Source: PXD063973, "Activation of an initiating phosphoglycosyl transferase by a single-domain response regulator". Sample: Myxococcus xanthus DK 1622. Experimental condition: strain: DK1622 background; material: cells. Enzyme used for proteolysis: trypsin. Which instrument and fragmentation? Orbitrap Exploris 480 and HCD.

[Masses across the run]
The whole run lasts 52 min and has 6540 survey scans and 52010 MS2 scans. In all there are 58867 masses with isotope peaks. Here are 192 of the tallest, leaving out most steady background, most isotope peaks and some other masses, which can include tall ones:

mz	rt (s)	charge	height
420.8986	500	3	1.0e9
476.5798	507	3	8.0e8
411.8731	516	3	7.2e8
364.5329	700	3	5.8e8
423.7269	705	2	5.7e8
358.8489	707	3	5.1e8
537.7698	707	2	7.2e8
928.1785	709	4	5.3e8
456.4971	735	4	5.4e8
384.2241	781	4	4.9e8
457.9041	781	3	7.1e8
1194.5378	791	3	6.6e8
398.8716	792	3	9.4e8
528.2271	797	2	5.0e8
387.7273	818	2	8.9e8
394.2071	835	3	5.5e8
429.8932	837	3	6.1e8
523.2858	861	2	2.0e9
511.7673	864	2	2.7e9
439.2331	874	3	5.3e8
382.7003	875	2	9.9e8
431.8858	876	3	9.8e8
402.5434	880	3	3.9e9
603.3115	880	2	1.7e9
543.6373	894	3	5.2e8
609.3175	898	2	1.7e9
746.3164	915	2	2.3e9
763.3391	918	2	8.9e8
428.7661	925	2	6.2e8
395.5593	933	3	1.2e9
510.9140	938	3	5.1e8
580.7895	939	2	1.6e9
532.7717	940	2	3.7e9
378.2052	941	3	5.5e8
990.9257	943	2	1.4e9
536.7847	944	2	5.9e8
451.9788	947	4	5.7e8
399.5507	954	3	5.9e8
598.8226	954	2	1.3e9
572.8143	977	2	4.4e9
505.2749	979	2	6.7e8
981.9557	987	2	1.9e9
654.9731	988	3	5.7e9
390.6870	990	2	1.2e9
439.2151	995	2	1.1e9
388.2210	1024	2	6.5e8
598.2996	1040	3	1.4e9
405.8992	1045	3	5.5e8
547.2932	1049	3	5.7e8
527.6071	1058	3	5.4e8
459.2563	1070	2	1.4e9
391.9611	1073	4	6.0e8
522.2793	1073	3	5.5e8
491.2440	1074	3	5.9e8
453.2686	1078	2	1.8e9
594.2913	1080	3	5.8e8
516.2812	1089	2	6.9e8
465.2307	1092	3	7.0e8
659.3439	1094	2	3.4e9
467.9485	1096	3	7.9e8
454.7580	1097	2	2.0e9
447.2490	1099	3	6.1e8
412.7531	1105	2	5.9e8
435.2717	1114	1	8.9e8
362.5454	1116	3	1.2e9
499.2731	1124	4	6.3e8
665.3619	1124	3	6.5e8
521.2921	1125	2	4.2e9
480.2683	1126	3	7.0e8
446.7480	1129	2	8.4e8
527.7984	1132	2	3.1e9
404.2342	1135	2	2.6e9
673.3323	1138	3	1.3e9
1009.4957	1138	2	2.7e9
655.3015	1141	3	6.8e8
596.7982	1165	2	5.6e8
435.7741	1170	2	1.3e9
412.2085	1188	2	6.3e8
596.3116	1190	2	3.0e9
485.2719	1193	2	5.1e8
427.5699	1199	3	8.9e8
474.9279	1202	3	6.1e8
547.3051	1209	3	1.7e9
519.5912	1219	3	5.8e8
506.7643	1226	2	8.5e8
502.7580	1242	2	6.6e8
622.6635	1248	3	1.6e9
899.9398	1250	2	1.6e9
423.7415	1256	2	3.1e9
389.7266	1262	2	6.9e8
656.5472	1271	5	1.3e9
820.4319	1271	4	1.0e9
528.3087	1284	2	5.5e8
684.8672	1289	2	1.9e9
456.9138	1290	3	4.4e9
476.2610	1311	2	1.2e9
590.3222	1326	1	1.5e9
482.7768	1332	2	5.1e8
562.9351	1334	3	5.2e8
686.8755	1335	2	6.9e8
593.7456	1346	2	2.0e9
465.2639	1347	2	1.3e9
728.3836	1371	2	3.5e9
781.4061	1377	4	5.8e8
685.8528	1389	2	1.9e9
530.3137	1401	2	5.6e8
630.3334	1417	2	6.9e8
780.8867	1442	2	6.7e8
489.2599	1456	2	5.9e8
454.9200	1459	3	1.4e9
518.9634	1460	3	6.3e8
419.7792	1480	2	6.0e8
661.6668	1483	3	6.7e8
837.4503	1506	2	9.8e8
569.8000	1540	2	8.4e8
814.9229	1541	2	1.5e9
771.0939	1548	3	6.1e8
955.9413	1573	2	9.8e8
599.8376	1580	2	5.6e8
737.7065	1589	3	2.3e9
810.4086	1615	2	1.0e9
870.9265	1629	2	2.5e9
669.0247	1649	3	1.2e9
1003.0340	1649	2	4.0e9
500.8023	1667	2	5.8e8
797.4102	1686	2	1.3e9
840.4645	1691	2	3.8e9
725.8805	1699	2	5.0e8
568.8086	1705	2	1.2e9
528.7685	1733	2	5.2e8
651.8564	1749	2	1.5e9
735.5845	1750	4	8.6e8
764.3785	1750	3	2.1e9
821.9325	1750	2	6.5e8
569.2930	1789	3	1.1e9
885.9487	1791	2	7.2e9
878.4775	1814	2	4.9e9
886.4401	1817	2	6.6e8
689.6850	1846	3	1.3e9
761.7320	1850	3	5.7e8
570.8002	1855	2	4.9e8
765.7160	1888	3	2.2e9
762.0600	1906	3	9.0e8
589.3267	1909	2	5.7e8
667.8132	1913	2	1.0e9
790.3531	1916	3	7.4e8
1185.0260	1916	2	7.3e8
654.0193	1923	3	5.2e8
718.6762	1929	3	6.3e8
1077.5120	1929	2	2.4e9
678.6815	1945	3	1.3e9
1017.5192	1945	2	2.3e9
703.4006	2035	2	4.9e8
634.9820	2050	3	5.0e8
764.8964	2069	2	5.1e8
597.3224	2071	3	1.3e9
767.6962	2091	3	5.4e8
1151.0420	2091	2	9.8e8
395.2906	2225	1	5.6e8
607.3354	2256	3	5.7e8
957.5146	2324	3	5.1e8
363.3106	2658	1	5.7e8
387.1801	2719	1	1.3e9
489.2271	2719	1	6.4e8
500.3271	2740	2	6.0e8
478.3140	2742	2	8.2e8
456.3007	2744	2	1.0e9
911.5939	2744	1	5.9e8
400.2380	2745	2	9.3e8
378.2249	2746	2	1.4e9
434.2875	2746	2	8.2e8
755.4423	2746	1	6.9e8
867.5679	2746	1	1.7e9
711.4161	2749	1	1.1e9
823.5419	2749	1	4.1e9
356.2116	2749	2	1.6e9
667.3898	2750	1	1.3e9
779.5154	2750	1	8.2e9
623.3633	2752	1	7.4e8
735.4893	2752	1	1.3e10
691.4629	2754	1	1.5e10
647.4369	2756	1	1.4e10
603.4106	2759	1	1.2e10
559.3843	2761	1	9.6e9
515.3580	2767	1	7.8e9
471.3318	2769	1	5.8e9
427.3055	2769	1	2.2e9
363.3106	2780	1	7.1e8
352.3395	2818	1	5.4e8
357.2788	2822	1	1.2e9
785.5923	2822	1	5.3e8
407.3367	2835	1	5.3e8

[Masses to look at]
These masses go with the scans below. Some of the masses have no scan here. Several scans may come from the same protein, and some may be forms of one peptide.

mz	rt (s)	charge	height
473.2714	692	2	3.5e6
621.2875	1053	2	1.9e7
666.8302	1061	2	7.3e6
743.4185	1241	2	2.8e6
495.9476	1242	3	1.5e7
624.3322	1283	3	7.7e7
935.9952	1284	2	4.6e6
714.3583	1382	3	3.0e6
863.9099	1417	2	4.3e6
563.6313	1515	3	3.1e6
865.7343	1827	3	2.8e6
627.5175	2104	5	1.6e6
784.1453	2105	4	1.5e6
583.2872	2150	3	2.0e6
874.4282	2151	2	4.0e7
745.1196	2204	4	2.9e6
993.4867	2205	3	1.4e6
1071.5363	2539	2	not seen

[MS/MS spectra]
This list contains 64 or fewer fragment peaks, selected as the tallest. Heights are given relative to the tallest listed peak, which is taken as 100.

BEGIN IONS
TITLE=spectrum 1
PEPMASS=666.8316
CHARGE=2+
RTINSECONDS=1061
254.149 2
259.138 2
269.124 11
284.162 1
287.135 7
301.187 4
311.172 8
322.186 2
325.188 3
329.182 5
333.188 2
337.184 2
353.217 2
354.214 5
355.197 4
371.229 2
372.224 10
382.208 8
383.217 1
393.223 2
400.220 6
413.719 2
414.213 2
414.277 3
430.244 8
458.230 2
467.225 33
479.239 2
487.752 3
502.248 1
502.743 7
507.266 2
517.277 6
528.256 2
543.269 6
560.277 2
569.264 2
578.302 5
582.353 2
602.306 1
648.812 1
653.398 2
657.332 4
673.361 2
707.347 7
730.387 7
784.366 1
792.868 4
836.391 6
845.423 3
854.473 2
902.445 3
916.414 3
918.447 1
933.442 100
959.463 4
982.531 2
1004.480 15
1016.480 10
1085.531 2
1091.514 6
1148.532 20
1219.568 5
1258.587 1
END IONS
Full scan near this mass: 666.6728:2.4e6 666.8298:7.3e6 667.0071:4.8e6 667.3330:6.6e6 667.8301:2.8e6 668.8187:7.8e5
Annotated peaks: 322.19 (y2+); 393.22 (y3+); 507.27 (y4+); 578.30 (y5+); 707.35 (y6+); 836.39 (y7+); 933.44 (y8+); 467.23 (y8++); 1004.48 (y9+); 502.74 (y9++); 1091.51 (y10+); 1148.53 (y11+); 1219.57 (y12+); 329.18 (b4+); 400.22 (b5+); 916.41 (y8-NH3+); 311.17 (b4-H2O+); 382.21 (b5-H2O+); 372.22 (a5+); 287.14 (AGSA internal)
Sequence: LAGSAPEEANAFR
Assignment confidence: 99%
Looks chimeric with: AKTLPAASGGQGGGNGGVSPWK (3+), giving 301.19 (b3+); 430.24 (y3+); 517.28 (y4+); 653.40 (b7+); 730.39 (y7+); 854.47 (b10+); 982.53 (b11+)

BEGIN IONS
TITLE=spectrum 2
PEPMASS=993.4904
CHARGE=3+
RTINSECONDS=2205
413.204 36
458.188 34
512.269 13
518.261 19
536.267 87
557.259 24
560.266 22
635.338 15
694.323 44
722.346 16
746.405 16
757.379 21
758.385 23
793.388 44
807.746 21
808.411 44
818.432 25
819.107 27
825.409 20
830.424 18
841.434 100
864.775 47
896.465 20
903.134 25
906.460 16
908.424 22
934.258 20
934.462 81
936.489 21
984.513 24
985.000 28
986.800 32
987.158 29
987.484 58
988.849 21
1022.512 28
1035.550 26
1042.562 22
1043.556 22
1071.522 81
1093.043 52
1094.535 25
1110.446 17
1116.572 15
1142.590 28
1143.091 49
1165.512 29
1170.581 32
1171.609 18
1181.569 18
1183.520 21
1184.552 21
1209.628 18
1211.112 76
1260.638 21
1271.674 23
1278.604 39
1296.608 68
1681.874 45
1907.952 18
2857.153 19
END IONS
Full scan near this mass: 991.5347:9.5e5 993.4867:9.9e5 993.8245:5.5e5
Annotated peaks: 746.41 (y6+); 934.46 (y8+); 1071.52 (y9+); 536.27 (y9++); 1170.58 (y10+); 635.34 (y11++); 1681.87 (y15+); 841.43 (y15++); 1035.55 (y19++); 1093.04 (y20++); 1142.59 (y21++); 1211.11 (y22++); 1260.64 (y23++); 458.19 (b5+); 557.26 (b6+); 694.32 (b7+); 793.39 (b8+); 908.42 (b9+); 1183.52 (b12+); 1296.61 (b13+); 1022.51 (b20++); 1165.51 (b12-H2O+); 1278.60 (b13-H2O+); 987.16 (parent-H2O+++); 987.48 (parent-NH3+++); 413.20 (PLSD internal); 512.27 (PLSDV internal); 1143.09 (y21++ 13C)
Sequence: AAEDAVHVDSSTIPLSDVVHGMESEILR as its M+1 isotope
Assignment confidence: 90%

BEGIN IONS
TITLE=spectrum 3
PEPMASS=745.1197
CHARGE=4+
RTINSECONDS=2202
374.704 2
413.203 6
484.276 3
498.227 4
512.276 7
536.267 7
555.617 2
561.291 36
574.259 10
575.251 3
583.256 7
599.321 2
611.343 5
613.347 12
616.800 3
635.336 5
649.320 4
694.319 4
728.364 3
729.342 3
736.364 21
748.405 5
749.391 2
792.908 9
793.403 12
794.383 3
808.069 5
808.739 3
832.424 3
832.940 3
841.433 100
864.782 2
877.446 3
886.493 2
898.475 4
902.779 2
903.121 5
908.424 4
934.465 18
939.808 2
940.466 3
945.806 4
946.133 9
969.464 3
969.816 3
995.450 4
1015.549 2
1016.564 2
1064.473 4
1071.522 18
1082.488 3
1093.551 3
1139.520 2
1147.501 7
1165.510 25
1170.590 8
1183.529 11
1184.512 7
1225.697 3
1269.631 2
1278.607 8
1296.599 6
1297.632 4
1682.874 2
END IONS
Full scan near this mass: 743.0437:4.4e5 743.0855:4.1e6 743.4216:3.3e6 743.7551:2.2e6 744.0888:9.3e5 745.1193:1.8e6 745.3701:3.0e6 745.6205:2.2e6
Annotated peaks: 877.45 (y7+); 934.47 (y8+); 1071.52 (y9+); 536.27 (y9++); 1170.59 (y10+); 635.34 (y11++); 736.36 (y13++); 792.91 (y14++); 841.43 (y15++); 561.29 (y15+++); 902.78 (y25+++); 945.81 (y26+++); 969.46 (y27+++); 694.32 (b7+); 908.42 (b9+); 995.45 (b10+); 498.23 (b10++); 1082.49 (b11+); 1183.53 (b12+); 1296.60 (b13+); 832.42 (y15-H2O++); 1064.47 (b11-H2O+); 1165.51 (b12-H2O+); 583.26 (b12-H2O++); 1278.61 (b13-H2O+); 413.20 (PLSD internal); 611.34 (PLSDVV internal); 793.40 (y14++ 13C); 903.12 (y25+++ 13C); 946.13 (y26+++ 13C)
Sequence: AAEDAVHVDSSTIPLSDVVHGMESEILR
Assignment confidence: 95%

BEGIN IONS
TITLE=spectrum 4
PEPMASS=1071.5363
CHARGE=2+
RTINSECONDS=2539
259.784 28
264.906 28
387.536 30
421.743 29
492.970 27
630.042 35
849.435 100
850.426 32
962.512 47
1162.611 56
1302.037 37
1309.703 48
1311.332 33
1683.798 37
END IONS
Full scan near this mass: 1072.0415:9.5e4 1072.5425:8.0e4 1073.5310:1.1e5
Annotated peaks: 849.44 (y8+); 962.51 (y9+); 1162.61 (y11+); 1309.70 (y12+); 1683.80 (y16+)
Sequence: MTLLSGDDFTVLPFIAC(cam)GGK
Assignment confidence: 90%

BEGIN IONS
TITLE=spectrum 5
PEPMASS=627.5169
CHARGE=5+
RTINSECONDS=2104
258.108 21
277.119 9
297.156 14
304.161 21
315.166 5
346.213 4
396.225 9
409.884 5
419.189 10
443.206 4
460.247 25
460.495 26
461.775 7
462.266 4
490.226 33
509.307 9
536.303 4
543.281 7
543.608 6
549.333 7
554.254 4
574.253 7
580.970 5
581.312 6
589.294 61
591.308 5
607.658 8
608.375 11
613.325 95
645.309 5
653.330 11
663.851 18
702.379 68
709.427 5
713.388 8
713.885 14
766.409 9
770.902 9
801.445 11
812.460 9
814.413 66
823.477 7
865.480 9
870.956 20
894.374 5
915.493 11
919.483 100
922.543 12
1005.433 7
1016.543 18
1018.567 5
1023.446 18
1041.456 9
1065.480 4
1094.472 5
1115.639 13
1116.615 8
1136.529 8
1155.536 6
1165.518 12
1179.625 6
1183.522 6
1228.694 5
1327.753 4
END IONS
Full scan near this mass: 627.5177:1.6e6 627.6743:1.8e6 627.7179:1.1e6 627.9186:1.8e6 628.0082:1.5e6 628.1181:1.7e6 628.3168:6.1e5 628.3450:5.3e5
Against scan 3, this peptide measures about 156.10 Da heavier. Shared peaks include that scan's b12+. Moved by the same mass, divided by the ion's charge: that scan's y11++ to 713.39 (y12++ here), y13++ to 814.41 (y14++ here), y14++ to 870.96 (y15++ here), y15++ to 919.48 (y16++ here), y15+++ to 613.33 (y16+++ here).
Annotated peaks: 409.88 (y10+++); 663.85 (y11++); 713.39 (y12++); 770.90 (y13++); 814.41 (y14++); 543.28 (y14+++); 870.96 (y15++); 580.97 (y15+++); 919.48 (y16++); 613.33 (y16+++); 1183.52 (b12+); 1165.52 (b12-H2O+); 1155.54 (a12+)
Sequence: AAEDAVHVDSSTIPLSDVVHGMESEILRR
Assignment confidence: 90%
Looks chimeric with: DAAPAQVLVTNVLVADER (3+), giving 258.11 (b3+); 304.16 (y2+); 419.19 (y3+); 490.23 (y4+); 554.25 (b6+); 589.29 (y5+); 653.33 (b7+); 702.38 (y6+); 766.41 (b8+); 801.45 (y7+); 865.48 (b9+); 915.49 (y8+); 1016.54 (y9+); 1228.69 (y11+); 1327.75 (y12+)

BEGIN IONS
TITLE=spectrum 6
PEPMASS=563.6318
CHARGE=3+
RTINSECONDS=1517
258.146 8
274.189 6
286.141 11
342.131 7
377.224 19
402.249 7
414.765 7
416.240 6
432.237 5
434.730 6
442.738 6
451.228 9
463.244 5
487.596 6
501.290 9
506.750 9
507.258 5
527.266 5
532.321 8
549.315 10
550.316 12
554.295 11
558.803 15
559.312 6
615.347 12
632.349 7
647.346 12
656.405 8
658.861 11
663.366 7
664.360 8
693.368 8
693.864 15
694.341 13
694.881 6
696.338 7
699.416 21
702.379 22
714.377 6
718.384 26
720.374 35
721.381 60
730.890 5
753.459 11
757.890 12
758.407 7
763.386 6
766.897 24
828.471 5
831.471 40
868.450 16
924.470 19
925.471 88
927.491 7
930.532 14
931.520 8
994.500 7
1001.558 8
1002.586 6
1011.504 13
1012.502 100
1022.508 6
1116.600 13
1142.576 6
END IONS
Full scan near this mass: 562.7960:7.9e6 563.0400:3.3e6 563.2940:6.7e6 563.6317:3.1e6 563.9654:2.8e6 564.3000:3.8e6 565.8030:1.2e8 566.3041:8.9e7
Annotated peaks: 532.32 (y4+); 647.35 (y5+); 718.38 (y6+); 831.47 (y7+); 416.24 (y7++); 930.53 (y8+); 501.29 (y9++); 1116.60 (y10+); 558.80 (y10++); 615.35 (y11++); 658.86 (y12++); 702.38 (y13++); 766.90 (y14++); 286.14 (b3+); 757.89 (b15++); 693.37 (y13-H2O++); 693.86 (y13-NH3++); 258.15 (a3+)
Sequence: GVESSLDAVLADQTKR
Assignment confidence: 99%
Looks chimeric with: ISGFGNFQVR (2+), giving 274.19 (y2+); 402.25 (y3+); 549.32 (y4+); 720.37 (y6+); 924.47 (y8+); 1011.50 (y9+)

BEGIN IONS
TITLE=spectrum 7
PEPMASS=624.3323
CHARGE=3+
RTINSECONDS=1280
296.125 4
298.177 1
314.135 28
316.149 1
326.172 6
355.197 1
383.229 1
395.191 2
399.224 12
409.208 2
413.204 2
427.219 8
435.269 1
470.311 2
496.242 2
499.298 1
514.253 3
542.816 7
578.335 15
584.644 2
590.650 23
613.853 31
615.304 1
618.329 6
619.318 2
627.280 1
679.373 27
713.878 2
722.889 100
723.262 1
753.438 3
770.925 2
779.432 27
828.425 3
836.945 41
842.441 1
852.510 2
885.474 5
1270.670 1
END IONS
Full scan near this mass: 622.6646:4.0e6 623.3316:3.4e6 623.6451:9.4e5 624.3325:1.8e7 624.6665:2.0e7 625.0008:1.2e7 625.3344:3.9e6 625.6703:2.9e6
Annotated peaks: 470.31 (y4+); 435.27 (y8++); 499.30 (y9++); 542.82 (y10++); 578.34 (y11++); 613.85 (y12++); 679.37 (y13++); 722.89 (y14++); 779.43 (y15++); 836.95 (y16++); 885.47 (y17++); 590.65 (y17+++); 314.14 (b3+); 427.22 (b4+); 514.25 (b5+); 753.44 (y7-NH3+); 852.51 (y8-NH3+); 713.88 (y14-H2O++); 770.93 (y15-NH3++); 828.43 (y16-NH3++); 296.13 (b3-H2O+); 409.21 (b4-H2O+); 496.24 (b5-H2O+); 627.28 (b6-H2O+); 399.22 (a4+); 618.33 (parent-H2O+++); 316.15 (DIS internal); 326.17 (PDI internal); 413.20 (PDIS internal)
Sequence: TPDISMAASQVSGRPVVR
Assignment confidence: 99%

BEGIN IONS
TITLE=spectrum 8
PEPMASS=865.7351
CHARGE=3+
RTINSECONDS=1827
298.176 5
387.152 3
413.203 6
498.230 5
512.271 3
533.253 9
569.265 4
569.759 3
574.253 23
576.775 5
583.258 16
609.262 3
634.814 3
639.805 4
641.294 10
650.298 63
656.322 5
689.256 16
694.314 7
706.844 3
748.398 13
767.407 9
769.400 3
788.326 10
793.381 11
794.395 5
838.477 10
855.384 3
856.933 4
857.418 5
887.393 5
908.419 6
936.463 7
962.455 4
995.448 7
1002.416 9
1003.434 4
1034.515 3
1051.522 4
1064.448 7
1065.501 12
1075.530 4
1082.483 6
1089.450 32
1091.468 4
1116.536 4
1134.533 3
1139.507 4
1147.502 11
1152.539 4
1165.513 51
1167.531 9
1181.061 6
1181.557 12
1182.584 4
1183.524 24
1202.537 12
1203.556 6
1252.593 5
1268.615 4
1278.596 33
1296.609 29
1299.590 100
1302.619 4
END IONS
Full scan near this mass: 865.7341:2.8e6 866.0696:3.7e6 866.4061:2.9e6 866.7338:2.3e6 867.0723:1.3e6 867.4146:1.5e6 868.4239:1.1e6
Against scan 3, this peptide measures about 382.27 Da lighter. Shared peaks include scan 3's b7+, b9+, b10+, b10++, b11+, b12+ and b13+. Shifted by that mass, divided by the ion's charge: that scan's y9+ to 689.26 (y6+ here), y10+ to 788.33 (y7+ here), y15++ to 650.30 (y12++ here).
Annotated peaks: 689.26 (y6+); 788.33 (y7+); 887.39 (y8+); 1002.42 (y9+); 1089.45 (y10+); 1202.54 (y11+); 1299.59 (y12+); 650.30 (y12++); 706.84 (y13++); 387.15 (b4+); 694.31 (b7+); 793.38 (b8+); 908.42 (b9+); 995.45 (b10+); 498.23 (b10++); 1082.48 (b11+); 1183.52 (b12+); 1296.61 (b13+); 1116.54 (b22++); 1181.06 (b23++); 641.29 (y12-H2O++); 1165.51 (b12-H2O+); 583.26 (b12-H2O++); 1278.60 (b13-H2O+); 639.81 (b13-H2O++); 1268.62 (a13+); 298.18 (PLS internal); 413.20 (PLSD internal); 512.27 (PLSDV internal); 1181.56 (b23++ 13C)
Sequence: AAEDAVHVDSSTIPLSDVVHGMESE
Assignment confidence: 99%

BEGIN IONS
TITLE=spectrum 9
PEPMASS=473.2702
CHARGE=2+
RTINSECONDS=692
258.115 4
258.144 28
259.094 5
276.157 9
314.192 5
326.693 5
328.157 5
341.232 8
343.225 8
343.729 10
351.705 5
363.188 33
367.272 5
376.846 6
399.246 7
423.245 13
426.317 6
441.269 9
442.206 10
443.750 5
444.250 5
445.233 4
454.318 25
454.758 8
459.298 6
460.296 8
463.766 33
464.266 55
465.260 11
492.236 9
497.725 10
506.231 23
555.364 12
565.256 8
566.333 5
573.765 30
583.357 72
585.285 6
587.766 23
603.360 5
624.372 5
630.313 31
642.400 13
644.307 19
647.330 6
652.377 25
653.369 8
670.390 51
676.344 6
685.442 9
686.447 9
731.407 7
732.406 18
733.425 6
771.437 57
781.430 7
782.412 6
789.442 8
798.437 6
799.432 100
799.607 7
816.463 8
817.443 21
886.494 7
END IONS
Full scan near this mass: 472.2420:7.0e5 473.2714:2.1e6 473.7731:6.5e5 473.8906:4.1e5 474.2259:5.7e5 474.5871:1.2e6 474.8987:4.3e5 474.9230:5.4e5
Annotated peaks: 276.16 (y2+); 363.19 (y3+); 492.24 (y4+); 676.34 (y6+); 789.44 (y7+); 341.23 (b3+); 454.32 (b4+); 583.36 (b5+); 670.39 (b6+); 799.43 (b7+); 258.14 (y2-H2O+); 771.44 (y7-H2O+); 566.33 (b5-NH3+); 652.38 (b6-H2O+); 653.37 (b6-NH3+); 326.69 (b6-H2O++); 781.43 (b7-H2O+); 782.41 (b7-NH3+); 426.32 (a4+); 555.36 (a5+); 642.40 (a6+); 464.27 (parent-H2O++)
Sequence: RLALESEK
Assignment confidence: 99%

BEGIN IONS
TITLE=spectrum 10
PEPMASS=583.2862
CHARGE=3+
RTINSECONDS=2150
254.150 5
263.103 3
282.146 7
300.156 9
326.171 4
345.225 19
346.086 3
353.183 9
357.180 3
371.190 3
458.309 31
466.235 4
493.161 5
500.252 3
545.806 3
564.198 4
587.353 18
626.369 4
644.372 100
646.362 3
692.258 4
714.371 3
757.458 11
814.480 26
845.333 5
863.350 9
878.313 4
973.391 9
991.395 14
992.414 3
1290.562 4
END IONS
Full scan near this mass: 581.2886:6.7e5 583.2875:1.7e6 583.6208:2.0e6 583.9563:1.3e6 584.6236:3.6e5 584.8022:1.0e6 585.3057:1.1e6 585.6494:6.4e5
Annotated peaks: 345.23 (y3+); 458.31 (y4+); 587.35 (y5+); 644.37 (y6+); 757.46 (y7+); 814.48 (y8+); 300.16 (b3+); 371.19 (b4+); 863.35 (b8+); 991.40 (b10+); 1290.56 (b13+); 626.37 (y6-H2O+); 282.15 (b3-H2O+); 353.18 (b4-H2O+); 500.25 (b5-H2O+); 845.33 (b8-H2O+); 973.39 (b10-H2O+); 263.10 (FD internal); 357.18 (DAGL internal); 493.16 (FDDD internal)
Sequence: EGIAFDDDAGLGELLGR
Assignment confidence: 99%

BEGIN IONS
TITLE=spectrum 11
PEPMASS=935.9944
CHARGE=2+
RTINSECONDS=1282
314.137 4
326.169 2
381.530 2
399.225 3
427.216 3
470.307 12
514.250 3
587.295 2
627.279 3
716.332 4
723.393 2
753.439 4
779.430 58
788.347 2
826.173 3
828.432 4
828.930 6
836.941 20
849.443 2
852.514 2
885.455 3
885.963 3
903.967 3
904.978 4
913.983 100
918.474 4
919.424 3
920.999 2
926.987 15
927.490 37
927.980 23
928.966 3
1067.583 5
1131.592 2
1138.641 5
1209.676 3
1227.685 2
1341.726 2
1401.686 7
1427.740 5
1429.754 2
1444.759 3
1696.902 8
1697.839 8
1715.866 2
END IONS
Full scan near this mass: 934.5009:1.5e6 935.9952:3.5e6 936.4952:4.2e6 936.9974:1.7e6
The same neutral mass as scan 7, in a different charge state and at about the same time. Recurring here: scan 7's b3+, b4+, b5+, y4+, y15++, y16++ and y17++.
Annotated peaks: 470.31 (y4+); 1444.76 (y14+); 779.43 (y15++); 836.94 (y16++); 885.46 (y17++); 314.14 (b3+); 427.22 (b4+); 514.25 (b5+); 716.33 (b7+); 1401.69 (b14+); 1696.90 (b17+); 753.44 (y7-NH3+); 852.51 (y8-NH3+); 1067.58 (y10-NH3+); 1138.64 (y11-NH3+); 1209.68 (y12-NH3+); 1427.74 (y14-NH3+); 828.43 (y16-NH3++); 627.28 (b6-H2O+); 399.23 (a4+); 926.99 (parent-H2O++); 927.49 (parent-NH3++); 326.17 (PDI internal); 828.93 (y16-NH3++ 13C); 885.96 (y17++ 13C)
Sequence: TPDISMAASQVSGRPVVR
Assignment confidence: 90%

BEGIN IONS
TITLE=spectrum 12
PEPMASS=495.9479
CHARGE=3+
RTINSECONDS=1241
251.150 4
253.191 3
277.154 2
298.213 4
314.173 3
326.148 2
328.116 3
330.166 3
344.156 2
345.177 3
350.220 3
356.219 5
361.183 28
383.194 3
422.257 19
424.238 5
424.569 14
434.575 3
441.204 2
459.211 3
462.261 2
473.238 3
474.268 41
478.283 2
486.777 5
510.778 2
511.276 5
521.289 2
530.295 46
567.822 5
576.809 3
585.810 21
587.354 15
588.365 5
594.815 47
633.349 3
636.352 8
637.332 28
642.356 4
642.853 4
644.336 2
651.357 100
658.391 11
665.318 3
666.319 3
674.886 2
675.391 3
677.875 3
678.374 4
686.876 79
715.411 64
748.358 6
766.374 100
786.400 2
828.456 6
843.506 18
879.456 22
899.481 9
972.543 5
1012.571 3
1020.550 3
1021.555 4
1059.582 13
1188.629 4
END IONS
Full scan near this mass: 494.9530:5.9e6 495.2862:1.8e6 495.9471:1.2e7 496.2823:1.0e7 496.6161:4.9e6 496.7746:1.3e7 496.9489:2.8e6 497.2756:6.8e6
Annotated peaks: 361.18 (y3+); 474.27 (y4+); 587.35 (y5+); 658.39 (y6+); 715.41 (y7+); 843.51 (y8+); 422.26 (y8++); 972.54 (y9+); 486.78 (y9++); 1059.58 (y10+); 530.30 (y10++); 1188.63 (y11+); 594.82 (y11++); 651.36 (y12++); 434.58 (y12+++); 686.88 (y13++); 298.21 (b3+); 899.48 (b9+); 1012.57 (b10+); 344.16 (y3-NH3+); 521.29 (y10-H2O++); 585.81 (y11-H2O++); 642.36 (y12-H2O++); 677.88 (y13-H2O++); 314.17 (ALE internal); 330.17 (LES internal); 345.18 (SEK internal); 356.22 (ILE internal); 459.21 (LESE internal); 642.85 (y12-H2O++ 13C); 678.37 (y13-H2O++ 13C)
Sequence: LALESEKGAILEGR
Assignment confidence: 99%

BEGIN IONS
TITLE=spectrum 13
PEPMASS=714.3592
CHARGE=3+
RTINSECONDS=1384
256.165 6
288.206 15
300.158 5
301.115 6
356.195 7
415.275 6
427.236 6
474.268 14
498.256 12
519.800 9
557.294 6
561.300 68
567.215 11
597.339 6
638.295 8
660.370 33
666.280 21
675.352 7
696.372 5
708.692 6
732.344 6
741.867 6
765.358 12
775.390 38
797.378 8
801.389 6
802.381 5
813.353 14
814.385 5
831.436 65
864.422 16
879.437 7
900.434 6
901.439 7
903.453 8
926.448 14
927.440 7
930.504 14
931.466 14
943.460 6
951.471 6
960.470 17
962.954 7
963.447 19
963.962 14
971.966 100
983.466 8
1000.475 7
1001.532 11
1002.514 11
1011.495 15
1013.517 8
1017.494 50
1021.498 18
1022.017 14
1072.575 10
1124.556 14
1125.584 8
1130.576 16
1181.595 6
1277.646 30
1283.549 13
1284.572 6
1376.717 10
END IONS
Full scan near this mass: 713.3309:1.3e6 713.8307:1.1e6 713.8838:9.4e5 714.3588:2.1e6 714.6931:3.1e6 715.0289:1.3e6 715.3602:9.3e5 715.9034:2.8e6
Annotated peaks: 288.21 (y2+); 474.27 (y4+); 561.30 (y5+); 660.37 (y6+); 775.39 (y7+); 903.45 (y8+); 960.47 (y9+); 1017.49 (y10+); 1130.58 (y11+); 1277.65 (y12+); 1376.72 (y13+); 943.46 (y17++); 971.97 (y18++); 1021.50 (y19++); 256.17 (b3+); 765.36 (b7+); 864.42 (b8+); 1011.50 (b9+); 1124.56 (b10+); 1181.60 (b11+); 927.44 (b18++); 1000.48 (y10-NH3+); 962.95 (y18-H2O++); 963.45 (y18-NH3++); 732.34 (b14-H2O++); 708.69 (parent-NH3+++); 300.16 (GEI internal); 301.12 (GQD internal); 356.20 (LGGQ internal)
Sequence: VVGEENHVFLGGQDVSGEIR
Assignment confidence: 99%

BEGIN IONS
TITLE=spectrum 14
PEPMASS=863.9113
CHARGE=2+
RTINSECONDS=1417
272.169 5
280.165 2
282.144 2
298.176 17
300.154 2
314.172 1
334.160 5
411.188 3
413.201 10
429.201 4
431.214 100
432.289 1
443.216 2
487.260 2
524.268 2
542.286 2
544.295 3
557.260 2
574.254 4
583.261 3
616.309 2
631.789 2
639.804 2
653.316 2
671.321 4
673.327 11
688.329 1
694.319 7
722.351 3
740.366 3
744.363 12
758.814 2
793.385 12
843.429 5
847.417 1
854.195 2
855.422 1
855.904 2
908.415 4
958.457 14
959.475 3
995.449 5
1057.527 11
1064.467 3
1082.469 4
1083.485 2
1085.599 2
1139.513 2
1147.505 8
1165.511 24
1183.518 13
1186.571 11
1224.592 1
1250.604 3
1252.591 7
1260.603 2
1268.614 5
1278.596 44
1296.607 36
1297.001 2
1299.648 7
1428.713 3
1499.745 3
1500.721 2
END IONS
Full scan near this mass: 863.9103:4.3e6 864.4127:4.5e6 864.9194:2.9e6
Against scan 8, the neutral mass is about 868.38 Da lighter. The peaks in common include scan 8's b7+, b8+, b9+, b10+, b11+, b12+ and b13+. Moved by the same mass: scan 8's y11+ to 334.16 (y3+ here), y12+ to 431.21 (y4+ here).
Annotated peaks: 334.16 (y3+); 431.21 (y4+); 544.30 (y5+); 557.26 (b6+); 694.32 (b7+); 793.39 (b8+); 908.42 (b9+); 995.45 (b10+); 1082.47 (b11+); 1183.52 (b12+); 1296.61 (b13+); 413.20 (y4-H2O+); 1064.47 (b11-H2O+); 1165.51 (b12-H2O+); 583.26 (b12-H2O++); 1278.60 (b13-H2O+); 639.80 (b13-H2O++); 688.33 (b14-H2O++); 1268.61 (a13+); 280.17 (PLS-H2O internal); 298.18 (PLS internal)
Sequence: AAEDAVHVDSSTIPLSD
Assignment confidence: 99%

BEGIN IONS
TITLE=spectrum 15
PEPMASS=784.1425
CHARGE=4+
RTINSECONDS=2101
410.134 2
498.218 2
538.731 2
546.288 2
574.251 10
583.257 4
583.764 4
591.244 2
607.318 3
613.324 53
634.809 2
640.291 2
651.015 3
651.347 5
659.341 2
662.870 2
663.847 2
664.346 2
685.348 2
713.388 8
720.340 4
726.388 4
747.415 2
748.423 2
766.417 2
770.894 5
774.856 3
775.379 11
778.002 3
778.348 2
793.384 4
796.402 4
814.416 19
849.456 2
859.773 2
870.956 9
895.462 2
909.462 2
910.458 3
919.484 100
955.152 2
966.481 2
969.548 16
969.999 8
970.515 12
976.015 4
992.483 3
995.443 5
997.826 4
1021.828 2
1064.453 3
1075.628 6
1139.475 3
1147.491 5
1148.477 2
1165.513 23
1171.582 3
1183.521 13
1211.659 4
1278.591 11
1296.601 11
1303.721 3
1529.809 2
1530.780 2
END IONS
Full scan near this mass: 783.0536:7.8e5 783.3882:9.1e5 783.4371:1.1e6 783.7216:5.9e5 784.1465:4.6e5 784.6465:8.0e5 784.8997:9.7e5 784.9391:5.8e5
The same neutral mass as scan 5, in a different charge state and at about the same time. Shared peaks include that scan's b12+, y11++, y12++, y13++, y14++, y15++, y16++ and y16+++.
Annotated peaks: 663.85 (y11++); 713.39 (y12++); 770.89 (y13++); 814.42 (y14++); 870.96 (y15++); 919.48 (y16++); 613.32 (y16+++); 976.02 (y17++); 651.02 (y17+++); 859.77 (y23+++); 997.83 (y27+++); 793.38 (b8+); 995.44 (b10+); 498.22 (b10++); 1183.52 (b12+); 1296.60 (b13+); 775.38 (b8-H2O+); 1064.45 (b11-H2O+); 1165.51 (b12-H2O+); 583.26 (b12-H2O++); 1278.59 (b13-H2O+); 651.35 (y17+++ 13C); 664.35 (y11++ 13C)
Sequence: AAEDAVHVDSSTIPLSDVVHGMESEILRR
Assignment confidence: 90%

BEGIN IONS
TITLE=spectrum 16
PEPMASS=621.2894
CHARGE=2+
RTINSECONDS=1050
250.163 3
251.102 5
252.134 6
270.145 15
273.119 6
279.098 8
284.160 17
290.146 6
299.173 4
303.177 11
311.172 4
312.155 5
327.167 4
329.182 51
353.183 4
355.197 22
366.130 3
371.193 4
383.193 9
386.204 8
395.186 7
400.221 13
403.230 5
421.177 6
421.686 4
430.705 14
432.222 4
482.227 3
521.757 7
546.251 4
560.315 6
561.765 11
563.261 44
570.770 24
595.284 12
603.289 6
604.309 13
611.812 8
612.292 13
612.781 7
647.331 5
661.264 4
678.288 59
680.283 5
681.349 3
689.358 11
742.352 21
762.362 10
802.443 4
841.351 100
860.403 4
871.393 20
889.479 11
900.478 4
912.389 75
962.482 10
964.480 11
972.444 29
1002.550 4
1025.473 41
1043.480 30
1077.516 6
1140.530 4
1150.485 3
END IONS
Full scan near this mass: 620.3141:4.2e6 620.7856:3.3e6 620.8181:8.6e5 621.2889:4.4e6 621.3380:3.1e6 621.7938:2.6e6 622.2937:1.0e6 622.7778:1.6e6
Annotated peaks: 303.18 (y2+); 432.22 (y3+); 595.28 (y4+); 742.35 (y5+); 871.39 (y6+); 972.44 (y7+); 1043.48 (y8+); 1140.53 (y9+); 570.77 (y9++); 270.15 (b3+); 371.19 (b4+); 1025.47 (y8-H2O+); 561.77 (y9-H2O++); 252.13 (b3-H2O+); 353.18 (b4-H2O+); 482.23 (b5-H2O+); 612.29 (parent-H2O++); 612.78 (parent-NH3++)
Sequence: TPATEFYEQR
Assignment confidence: 90%
Looks chimeric with: HLGHQSEALSIEQGSLR (3+), giving 560.32 (y5+); 689.36 (y6+); 802.44 (y7+); 860.40 (b8+); 889.48 (y8+)

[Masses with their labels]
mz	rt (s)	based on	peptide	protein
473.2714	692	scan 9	RLALESEK	cmk
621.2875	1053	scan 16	TPATEFYEQR	Uncharacterized protein (Q1D6L6)
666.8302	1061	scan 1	LAGSAPEEANAFR	Uncharacterized protein (Q1D6L6)
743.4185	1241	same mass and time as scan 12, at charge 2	LALESEKGAILEGR	cmk
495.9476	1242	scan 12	LALESEKGAILEGR	cmk
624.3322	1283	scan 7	TPDISMAASQVSGRPVVR	cmk
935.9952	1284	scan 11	TPDISMAASQVSGRPVVR	cmk
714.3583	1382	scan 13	VVGEENHVFLGGQDVSGEIR	cmk
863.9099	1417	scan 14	AAEDAVHVDSSTIPLSD	cmk
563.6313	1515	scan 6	GVESSLDAVLADQTKR	cmk
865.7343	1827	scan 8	AAEDAVHVDSSTIPLSDVVHGMESE	cmk
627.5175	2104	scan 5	AAEDAVHVDSSTIPLSDVVHGMESEILRR	cmk
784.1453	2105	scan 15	AAEDAVHVDSSTIPLSDVVHGMESEILRR	cmk
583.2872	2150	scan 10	EGIAFDDDAGLGELLGR	cmk
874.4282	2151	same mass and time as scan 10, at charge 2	EGIAFDDDAGLGELLGR	cmk
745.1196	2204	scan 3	AAEDAVHVDSSTIPLSDVVHGMESEILR	cmk
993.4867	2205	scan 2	AAEDAVHVDSSTIPLSDVVHGMESEILR as its M+1 isotope	cmk
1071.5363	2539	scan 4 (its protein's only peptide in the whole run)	MTLLSGDDFTVLPFIAC(cam)GGK	dapA (rests on one peptide)

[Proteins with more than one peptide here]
- Scans 1 and 16: 2 peptides of Uncharacterized protein (MXAN_3513, Q1D6L6). These scans cover residues 79-101 of its 226 residues.
- Scans 2, 3, 5, 6, 7, 8, 9, 10, 11, 12, 13, 14 and 15: 10 peptides of Cytidylate kinase (cmk, Q1D557). These scans cover residues 50-66, 73-110, 119-133, 168-183 and 197-225 of its 230 residues.